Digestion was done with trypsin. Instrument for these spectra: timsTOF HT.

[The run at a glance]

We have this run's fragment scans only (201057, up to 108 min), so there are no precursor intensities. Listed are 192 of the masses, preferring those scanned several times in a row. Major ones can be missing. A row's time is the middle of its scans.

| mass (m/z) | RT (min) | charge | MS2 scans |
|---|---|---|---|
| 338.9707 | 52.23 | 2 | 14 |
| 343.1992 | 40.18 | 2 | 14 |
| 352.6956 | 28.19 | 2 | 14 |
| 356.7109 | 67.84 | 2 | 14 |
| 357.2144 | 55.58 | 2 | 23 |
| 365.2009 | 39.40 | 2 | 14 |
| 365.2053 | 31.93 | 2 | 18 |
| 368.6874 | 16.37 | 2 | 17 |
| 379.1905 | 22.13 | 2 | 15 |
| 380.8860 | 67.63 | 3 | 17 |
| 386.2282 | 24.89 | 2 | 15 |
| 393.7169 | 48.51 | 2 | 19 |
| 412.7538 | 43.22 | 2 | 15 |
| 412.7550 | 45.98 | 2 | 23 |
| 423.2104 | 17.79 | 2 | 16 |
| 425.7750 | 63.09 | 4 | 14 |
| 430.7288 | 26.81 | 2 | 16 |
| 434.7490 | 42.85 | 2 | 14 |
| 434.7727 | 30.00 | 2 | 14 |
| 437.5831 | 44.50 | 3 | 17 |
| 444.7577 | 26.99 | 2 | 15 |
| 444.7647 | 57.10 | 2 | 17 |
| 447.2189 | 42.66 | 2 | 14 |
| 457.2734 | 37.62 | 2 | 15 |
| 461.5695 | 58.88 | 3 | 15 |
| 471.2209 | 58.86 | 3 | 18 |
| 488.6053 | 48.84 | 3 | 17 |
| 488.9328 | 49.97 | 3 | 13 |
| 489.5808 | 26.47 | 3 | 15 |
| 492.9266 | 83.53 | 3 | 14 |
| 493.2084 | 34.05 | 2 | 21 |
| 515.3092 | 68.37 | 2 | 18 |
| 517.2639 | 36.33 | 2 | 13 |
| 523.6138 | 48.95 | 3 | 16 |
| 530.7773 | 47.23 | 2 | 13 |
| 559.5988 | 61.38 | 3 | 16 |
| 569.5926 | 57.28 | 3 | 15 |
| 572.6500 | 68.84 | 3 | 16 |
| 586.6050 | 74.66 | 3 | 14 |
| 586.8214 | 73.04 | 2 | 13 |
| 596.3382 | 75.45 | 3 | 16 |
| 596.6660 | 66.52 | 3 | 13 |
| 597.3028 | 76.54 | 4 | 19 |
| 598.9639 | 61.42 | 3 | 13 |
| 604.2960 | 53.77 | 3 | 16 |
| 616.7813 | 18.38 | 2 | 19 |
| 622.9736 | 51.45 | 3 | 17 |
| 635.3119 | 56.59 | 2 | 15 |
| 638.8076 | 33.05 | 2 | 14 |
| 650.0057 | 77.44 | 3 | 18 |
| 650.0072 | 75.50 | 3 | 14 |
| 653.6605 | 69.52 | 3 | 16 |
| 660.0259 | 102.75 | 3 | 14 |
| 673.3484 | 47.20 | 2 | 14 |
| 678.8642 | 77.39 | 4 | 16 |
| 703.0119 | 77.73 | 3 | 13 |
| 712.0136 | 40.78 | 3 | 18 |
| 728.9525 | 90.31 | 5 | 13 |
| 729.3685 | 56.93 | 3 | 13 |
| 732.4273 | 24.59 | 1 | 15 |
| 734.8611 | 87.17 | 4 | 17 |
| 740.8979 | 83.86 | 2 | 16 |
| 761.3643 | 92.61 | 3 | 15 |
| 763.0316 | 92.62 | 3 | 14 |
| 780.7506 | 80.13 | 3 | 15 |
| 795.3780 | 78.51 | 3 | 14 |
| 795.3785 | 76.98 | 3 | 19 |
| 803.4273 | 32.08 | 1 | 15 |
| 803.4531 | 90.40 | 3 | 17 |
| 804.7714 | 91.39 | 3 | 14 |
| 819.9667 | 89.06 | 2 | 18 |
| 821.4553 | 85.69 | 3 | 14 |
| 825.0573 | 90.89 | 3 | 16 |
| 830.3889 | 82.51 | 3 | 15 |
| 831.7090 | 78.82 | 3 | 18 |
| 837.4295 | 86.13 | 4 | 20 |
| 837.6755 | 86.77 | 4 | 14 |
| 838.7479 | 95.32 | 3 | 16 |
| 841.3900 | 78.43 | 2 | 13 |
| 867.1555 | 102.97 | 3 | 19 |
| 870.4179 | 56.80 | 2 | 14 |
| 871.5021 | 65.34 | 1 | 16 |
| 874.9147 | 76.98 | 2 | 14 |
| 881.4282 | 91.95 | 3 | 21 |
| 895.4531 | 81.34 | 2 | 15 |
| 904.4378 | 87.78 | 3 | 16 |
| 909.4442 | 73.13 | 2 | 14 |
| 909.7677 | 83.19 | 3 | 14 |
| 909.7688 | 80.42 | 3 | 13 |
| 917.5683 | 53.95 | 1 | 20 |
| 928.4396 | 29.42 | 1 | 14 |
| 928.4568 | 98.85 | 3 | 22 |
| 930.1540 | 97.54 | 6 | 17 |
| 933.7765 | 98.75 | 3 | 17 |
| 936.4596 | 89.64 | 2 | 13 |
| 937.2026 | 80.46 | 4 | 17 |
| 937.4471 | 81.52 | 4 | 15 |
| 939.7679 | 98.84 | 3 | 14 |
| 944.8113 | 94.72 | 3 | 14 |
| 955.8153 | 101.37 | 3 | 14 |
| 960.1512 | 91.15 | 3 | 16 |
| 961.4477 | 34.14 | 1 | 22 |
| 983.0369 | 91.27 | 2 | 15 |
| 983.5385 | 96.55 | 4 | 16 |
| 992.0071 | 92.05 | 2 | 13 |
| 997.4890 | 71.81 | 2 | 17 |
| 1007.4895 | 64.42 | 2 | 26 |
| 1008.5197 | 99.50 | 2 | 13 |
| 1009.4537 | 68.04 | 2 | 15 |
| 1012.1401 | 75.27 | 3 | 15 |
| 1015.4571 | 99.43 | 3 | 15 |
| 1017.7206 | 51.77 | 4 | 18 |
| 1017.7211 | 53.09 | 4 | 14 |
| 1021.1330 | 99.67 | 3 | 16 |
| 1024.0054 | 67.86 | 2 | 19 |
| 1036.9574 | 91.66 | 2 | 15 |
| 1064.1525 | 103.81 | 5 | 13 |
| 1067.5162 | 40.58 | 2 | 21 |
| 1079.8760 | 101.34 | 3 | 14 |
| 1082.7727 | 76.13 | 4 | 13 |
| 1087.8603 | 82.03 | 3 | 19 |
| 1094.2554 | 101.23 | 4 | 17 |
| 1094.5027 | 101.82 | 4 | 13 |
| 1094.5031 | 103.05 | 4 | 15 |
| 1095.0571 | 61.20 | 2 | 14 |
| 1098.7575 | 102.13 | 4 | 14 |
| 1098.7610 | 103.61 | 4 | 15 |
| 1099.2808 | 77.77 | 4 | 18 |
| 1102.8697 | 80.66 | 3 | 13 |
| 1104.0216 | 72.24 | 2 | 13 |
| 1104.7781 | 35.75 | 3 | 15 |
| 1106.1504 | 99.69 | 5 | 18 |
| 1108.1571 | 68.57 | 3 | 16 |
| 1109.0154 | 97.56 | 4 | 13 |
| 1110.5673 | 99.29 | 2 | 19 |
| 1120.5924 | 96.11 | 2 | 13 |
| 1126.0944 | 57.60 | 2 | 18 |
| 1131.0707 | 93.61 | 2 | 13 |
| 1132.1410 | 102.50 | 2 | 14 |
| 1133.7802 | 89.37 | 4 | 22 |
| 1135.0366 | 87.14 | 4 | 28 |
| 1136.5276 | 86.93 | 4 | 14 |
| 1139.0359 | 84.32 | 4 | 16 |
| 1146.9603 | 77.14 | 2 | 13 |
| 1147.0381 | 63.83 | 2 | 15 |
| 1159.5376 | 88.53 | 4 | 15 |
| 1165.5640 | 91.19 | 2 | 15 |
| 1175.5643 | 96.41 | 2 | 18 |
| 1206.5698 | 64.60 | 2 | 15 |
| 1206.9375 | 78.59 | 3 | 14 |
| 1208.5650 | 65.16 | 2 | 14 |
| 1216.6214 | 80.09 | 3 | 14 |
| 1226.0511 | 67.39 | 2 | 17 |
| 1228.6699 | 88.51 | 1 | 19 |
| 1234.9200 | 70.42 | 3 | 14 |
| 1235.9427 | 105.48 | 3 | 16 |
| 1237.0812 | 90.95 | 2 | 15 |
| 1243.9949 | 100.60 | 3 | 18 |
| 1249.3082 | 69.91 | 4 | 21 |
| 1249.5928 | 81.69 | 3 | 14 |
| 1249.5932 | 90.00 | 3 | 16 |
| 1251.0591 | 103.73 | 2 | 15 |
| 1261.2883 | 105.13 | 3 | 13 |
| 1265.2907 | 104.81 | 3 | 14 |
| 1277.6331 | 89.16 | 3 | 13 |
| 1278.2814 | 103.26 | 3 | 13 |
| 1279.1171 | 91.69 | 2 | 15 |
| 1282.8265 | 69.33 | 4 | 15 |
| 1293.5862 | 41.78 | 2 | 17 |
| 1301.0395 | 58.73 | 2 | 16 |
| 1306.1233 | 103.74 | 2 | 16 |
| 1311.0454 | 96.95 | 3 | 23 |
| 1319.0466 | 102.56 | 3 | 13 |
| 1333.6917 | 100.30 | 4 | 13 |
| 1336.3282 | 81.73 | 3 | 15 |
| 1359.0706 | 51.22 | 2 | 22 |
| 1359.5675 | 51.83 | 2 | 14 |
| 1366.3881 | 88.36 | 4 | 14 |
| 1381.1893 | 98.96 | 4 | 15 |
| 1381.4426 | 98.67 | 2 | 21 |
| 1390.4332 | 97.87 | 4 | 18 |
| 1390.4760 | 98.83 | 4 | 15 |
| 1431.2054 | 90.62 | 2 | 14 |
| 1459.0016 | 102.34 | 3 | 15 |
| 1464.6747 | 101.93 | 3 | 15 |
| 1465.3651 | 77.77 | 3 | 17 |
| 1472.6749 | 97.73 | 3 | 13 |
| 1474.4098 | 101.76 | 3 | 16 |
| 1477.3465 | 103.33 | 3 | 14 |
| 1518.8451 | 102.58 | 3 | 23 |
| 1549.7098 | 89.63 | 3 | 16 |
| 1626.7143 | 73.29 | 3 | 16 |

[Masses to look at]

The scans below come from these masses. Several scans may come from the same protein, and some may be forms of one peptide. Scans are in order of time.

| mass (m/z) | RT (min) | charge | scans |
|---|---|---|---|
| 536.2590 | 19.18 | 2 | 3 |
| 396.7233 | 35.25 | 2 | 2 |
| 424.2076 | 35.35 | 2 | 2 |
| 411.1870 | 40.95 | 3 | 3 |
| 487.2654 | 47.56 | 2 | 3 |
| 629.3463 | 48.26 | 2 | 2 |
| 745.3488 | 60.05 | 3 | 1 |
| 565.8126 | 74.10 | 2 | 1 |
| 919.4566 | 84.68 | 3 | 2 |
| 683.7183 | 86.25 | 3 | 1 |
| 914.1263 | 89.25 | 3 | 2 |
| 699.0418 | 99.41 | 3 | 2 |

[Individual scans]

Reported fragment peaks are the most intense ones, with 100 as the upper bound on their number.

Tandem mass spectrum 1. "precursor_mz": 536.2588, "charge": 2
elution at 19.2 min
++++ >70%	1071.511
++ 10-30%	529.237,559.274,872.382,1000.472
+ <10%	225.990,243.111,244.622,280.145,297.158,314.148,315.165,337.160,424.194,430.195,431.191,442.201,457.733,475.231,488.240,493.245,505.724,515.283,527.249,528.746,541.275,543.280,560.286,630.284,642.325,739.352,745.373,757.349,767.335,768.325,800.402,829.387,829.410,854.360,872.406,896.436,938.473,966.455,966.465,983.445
Ion assignments:
mz,ion
1071.511,p
872.382,y8
1000.472,y9
529.237,y5
966.465,b9
527.249,p-H2O++
757.349,y7
938.473,a9
642.325,y6
829.410,b8
543.280,b5
243.111,y2
854.360,y8-H2O
430.195,b4
983.445,y9-NH3
315.165,b3
424.194,y4-H2O
314.148,y3
297.158,b3-H2O
475.231,b9-NH3++
442.201,y4
515.283,a5
Rank 1: AKDDISQAHS
Estimated confidence: 99%

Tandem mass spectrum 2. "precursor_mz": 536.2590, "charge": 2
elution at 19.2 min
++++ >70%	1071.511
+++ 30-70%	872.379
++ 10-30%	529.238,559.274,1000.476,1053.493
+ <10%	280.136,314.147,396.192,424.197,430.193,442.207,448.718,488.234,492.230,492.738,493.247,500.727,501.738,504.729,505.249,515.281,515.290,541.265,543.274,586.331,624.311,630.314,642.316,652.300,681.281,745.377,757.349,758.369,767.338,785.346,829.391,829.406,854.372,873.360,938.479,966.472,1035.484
The same precursor as scan 1 and at about the same time. Shared peaks include that scan's b9, y3, y4, y5, y6, y7, y8 and y9.
Ion assignments:
mz,ion
1071.511,p
872.379,y8
1000.476,y9
529.238,y5
642.316,y6
757.349,y7
829.406,b8
430.193,b4
966.472,b9
758.369,b7
854.372,y8-H2O
442.207,y4
624.311,y6-H2O
492.230,y9-NH3++
314.147,y3
543.274,b5
515.281,a5
630.314,b6
424.197,y4-H2O
Rank 1: AKDDISQAHS
Estimated confidence: 99%

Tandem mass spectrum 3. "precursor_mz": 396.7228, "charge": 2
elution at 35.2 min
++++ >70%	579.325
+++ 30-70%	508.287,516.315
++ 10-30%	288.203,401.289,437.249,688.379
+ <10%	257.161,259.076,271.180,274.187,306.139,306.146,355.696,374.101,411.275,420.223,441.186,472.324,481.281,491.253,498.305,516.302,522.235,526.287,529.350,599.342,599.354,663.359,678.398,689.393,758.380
Ion assignments:
mz,ion
579.325,y5
508.287,y4
437.249,y3
678.398,y6
257.161,a3
306.146,int AAY
420.223,y3-NH3
274.187,y2
Rank 1: NVAAYVR
Estimated confidence: 95%

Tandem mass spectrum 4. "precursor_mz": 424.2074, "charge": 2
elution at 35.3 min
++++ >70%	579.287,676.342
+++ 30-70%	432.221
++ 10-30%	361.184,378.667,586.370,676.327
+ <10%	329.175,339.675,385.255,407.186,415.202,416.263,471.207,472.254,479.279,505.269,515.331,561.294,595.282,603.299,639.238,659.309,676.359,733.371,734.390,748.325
Ion assignments:
mz,ion
676.342,y6
579.287,y5
432.221,y4
361.184,y3
415.202,p-H2O++
659.309,y6-NH3
Rank 1: GNPFAADR
Estimated confidence: 90%

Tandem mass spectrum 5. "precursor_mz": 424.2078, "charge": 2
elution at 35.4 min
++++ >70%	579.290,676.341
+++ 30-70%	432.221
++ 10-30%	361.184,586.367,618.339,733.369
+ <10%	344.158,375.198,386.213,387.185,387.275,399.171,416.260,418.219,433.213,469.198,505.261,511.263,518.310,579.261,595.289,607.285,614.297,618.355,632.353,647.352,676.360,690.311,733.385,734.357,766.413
The same precursor as scan 4 and at about the same time. Recurring here: that scan's y3, y4, y5 and y6.
Ion assignments:
mz,ion
676.341,y6
579.290,y5
432.221,y4
361.184,y3
387.185,y7-NH3++
399.171,b4-NH3
344.158,y3-NH3
Rank 1: GNPFAADR
Estimated confidence: 90%

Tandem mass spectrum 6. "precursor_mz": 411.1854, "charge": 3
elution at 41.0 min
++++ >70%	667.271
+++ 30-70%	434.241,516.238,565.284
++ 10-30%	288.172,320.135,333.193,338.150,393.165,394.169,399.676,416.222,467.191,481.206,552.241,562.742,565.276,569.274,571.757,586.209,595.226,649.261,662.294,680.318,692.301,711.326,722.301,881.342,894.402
Ion assignments:
mz,ion
667.271,b6
434.241,y3
516.238,y8++
565.284,y4
481.206,int EHVD
467.191,int HVDD
333.193,y2
571.757,y9-H2O++
552.241,b5
320.135,b3-H2O
662.294,y5-H2O
894.402,y7
881.342,b8-H2O
649.261,b6-H2O
680.318,y5
338.150,b3
Rank 1: AEHVDDMTWK
Estimated confidence: 99%

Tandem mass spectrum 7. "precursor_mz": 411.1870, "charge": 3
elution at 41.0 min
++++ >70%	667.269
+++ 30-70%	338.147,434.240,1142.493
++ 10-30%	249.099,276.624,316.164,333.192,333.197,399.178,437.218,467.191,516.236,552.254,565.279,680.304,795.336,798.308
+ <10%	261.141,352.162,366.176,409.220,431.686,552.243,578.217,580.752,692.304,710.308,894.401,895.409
The same precursor as scan 6 and at about the same time. The peaks in common include that scan's b5, b6, y2, y3, y4, y5, y7 and y8++.
Ion assignments:
mz,ion
667.269,b6
434.240,y3
1142.493,y9-H2O
338.147,b3
467.191,int HVDD
680.304,y5
565.279,y4
795.336,y6
333.192,y2
516.236,y8++
276.624,b5++
437.218,b4
316.164,y2-NH3
798.308,b7
352.162,int HVD
580.752,y9++
366.176,int EHV
552.243,b5
409.220,a4
894.401,y7
Rank 1: AEHVDDMTWK
Estimated confidence: 99%

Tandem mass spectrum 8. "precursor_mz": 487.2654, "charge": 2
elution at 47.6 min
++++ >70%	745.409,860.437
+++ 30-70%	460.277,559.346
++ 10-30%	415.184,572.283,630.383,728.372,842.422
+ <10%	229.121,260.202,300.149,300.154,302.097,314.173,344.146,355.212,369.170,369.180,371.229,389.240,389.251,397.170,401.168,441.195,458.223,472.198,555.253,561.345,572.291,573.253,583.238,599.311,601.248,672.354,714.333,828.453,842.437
Ion assignments:
mz,ion
860.437,y8
745.409,y7
460.277,y4
559.346,y5
630.383,y6
415.184,b4
842.422,y8-H2O
401.168,int DDAV
344.146,b3
389.240,y3
371.229,y3-H2O
300.154,int VAE
229.121,b2
714.333,b7
302.097,int DDA
397.170,b4-H2O
314.173,int AEL
Rank 1: LDDAVAELK
Estimated confidence: 99%

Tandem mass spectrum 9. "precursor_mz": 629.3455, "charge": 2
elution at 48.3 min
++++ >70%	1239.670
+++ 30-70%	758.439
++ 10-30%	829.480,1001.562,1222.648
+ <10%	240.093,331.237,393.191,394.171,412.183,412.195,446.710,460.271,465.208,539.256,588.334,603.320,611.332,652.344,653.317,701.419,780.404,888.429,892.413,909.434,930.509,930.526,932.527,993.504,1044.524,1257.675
Ion assignments:
mz,ion
758.439,y7
829.480,y8
1001.562,y10
930.526,y9
1257.675,p
588.334,y5
412.183,b4-NH3
331.237,y3
701.419,y6
653.317,b7-NH3
780.404,b8-H2O
460.271,y4
539.256,b6-H2O
652.344,b7-H2O
909.434,b9-H2O
Rank 1: QQATAGLQELAK
Estimated confidence: 99%

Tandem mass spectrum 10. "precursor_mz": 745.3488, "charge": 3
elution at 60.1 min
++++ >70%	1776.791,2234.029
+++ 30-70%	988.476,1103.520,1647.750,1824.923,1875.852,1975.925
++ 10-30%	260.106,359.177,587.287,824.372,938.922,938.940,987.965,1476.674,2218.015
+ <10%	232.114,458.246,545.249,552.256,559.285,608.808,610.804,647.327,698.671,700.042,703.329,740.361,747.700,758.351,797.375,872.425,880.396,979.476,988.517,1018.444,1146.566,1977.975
Ion assignments:
mz,ion
2234.029,p
1776.791,y16
1647.750,y15
1875.852,y17
1103.520,y9
987.965,y18++
359.177,b3
824.372,y15++
587.287,b5
260.106,b2
1476.674,y12
232.114,a2
552.256,y9++
647.327,y5
608.808,y10++
458.246,b4
880.396,y16-NH3++
758.351,b8
1018.444,b10
Rank 1: C(+57.02)VVVEGGGEMLPTEESHFTR
Estimated confidence: 90%

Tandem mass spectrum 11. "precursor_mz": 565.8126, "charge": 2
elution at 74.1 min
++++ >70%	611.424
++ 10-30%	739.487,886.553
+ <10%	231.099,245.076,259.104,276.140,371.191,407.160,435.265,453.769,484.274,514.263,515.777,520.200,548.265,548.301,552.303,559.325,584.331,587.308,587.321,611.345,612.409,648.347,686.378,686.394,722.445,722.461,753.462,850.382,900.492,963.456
Ion assignments:
mz,ion
611.424,y5
739.487,y6
886.553,y7
520.200,b4
722.461,y6-NH3
245.076,b2
435.265,y7-NH3++
Rank 1: DEFQPLLLR
Estimated confidence: 90%

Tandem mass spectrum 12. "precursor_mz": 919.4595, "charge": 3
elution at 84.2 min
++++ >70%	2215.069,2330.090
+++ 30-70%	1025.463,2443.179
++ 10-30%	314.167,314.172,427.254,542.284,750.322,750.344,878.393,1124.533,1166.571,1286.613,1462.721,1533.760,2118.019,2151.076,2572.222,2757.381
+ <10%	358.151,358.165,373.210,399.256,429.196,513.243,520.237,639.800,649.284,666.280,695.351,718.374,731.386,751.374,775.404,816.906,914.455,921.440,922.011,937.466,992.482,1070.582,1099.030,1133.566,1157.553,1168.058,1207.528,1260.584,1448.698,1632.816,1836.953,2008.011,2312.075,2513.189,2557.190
Ion assignments:
mz,ion
2215.069,y21
2330.090,y22
2443.179,y23
1025.463,y8
542.284,b5
1286.613,y24++
314.172,b3
2572.222,y24
1533.760,b16
2118.019,y20
750.344,y6
1462.721,b15
427.254,b4
1124.533,y9
2151.076,y21-CH4SO
878.393,y7
1099.030,y21-H2O++
1632.816,b17
373.210,y3
1260.584,b13-H2O
649.284,y5
2312.075,y22-H2O
2513.189,b24
775.404,y14++
513.243,y8++
695.351,y12-H2O++
520.237,y4
639.800,b13++
816.906,b17++
Rank 1: ALEIDPSSADAHAALAVVFQTEM(+15.99)EPK
Estimated confidence: 99%

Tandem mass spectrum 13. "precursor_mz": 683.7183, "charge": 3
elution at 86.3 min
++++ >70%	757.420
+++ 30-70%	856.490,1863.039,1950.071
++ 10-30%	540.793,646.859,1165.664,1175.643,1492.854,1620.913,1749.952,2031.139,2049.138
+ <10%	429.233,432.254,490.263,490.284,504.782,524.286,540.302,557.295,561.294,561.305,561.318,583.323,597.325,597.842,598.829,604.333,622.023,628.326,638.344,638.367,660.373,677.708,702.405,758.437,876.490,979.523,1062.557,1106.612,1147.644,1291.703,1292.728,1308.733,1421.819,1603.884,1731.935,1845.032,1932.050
Ion assignments:
mz,ion
757.420,y7
1950.071,y18
1863.039,y17
856.490,y8
1749.952,y16
2049.138,p
1620.913,y15
646.859,b12++
1175.643,b11-H2O
1492.854,y14
540.793,b10++
1421.819,y13
1308.733,y12
597.325,b11++
490.263,b9++
677.708,p-H2O+++
979.523,b9
1845.032,y17-H2O
1062.557,b10-H2O
1603.884,y15-NH3
561.294,y5
660.373,y6
1731.935,y16-H2O
1291.703,y12-NH3
1932.050,y18-H2O
429.233,b4
557.295,b5
702.405,y13-H2O++
1292.728,b12
628.326,b6
432.254,y4
604.333,y11++
638.344,b12-NH3++
Rank 1: VSLEQALTHTIVPVELSGR
Estimated confidence: 99%

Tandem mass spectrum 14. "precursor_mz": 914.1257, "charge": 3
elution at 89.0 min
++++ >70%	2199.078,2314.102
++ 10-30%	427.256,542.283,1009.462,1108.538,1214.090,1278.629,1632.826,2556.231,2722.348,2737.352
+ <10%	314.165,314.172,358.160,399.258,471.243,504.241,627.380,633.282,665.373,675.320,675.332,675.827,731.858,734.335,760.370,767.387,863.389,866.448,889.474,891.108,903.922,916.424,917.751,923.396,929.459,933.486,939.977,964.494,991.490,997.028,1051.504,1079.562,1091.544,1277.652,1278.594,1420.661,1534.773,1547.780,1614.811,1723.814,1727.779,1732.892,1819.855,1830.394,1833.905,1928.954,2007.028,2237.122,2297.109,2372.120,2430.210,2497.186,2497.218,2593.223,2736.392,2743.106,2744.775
Compared with scan 12, the neutral mass is about 16.00 Da lighter. The peaks in common include scan 12's b3, b4, b5 and b17. Shifted by that mass: scan 12's b24 to 2497.186, y4 to 504.241, y5 to 633.282, y6 to 734.335, y8 to 1009.462.
Ion assignments:
mz,ion
2199.078,y21
2314.102,y22
542.283,b5
2556.231,y24
1214.090,y23++
1009.462,y8
427.256,b4
1278.629,y11
1632.826,b17
1108.538,y9
314.172,b3
767.387,b16++
504.241,y4
2497.186,b24
2007.028,b20
866.448,b18++
471.243,int LEID
675.827,b14++ 13C
2237.122,b22
1278.594,b13
675.320,b14++
734.335,y6
358.160,int EID
1051.504,y20++
2297.109,y22-NH3
399.258,a4
939.977,b19++
1091.544,y21-NH3++
731.858,b15++
1614.811,b17-H2O
964.494,y18++
633.282,y5
Rank 1: ALEIDPSSADAHAALAVVFQTEMEPK
Estimated confidence: 99%

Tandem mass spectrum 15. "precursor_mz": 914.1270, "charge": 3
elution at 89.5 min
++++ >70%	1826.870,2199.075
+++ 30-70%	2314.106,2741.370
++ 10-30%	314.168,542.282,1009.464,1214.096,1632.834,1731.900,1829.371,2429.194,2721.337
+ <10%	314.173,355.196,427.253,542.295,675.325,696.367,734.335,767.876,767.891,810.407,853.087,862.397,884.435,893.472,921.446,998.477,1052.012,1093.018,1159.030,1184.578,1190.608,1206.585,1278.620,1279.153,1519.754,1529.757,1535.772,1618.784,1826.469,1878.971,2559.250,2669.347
Same precursor as scan 14 and at about the same time. Shared peaks include that scan's b13, b14++, b17, y6, y8, y21, y22 and y23++.
Ion assignments:
mz,ion
2199.075,y21
2314.106,y22
542.282,b5
1731.900,b18
1632.834,b17
1009.464,y8
1214.096,y23++
734.335,y6
314.173,b3
862.397,y7
427.253,b4
1278.620,b13
884.435,b9
2669.347,y25
696.367,y12++
1184.578,b23++
355.196,y3-H2O
675.325,b14++
1878.971,b19
Rank 1: ALEIDPSSADAHAALAVVFQTEMEPK
Estimated confidence: 90%

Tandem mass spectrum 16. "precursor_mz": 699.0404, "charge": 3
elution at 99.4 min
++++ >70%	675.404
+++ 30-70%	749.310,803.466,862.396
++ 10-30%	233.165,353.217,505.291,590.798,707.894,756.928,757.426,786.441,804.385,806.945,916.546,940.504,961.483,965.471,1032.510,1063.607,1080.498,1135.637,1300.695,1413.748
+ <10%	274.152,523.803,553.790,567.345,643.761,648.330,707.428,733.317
Ion assignments:
mz,ion
675.404,y7
862.396,b8
749.310,b7
803.466,y8
786.441,y8-NH3
916.546,y9
1032.510,b10
505.291,y5
1063.607,y10
961.483,b9
523.803,y10-NH3++
Rank 1: GKTEM(+15.99)DALVAFLQGLGTSIK
Estimated confidence: 90%

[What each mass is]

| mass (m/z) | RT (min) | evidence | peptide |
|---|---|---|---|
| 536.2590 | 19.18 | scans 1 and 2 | AKDDISQAHS |
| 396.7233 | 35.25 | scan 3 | NVAAYVR |
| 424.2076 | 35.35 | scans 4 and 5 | GNPFAADR |
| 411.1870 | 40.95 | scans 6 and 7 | AEHVDDMTWK |
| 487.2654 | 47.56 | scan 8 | LDDAVAELK |
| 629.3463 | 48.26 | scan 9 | QQATAGLQELAK |
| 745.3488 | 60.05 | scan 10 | C(+57.02)VVVEGGGEMLPTEESHFTR |
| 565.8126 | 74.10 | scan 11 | DEFQPLLLR |
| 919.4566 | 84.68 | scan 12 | ALEIDPSSADAHAALAVVFQTEM(+15.99)EPK |
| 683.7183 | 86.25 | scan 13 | VSLEQALTHTIVPVELSGR |
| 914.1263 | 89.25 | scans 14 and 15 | ALEIDPSSADAHAALAVVFQTEMEPK |
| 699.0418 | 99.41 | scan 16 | GKTEM(+15.99)DALVAFLQGLGTSIK |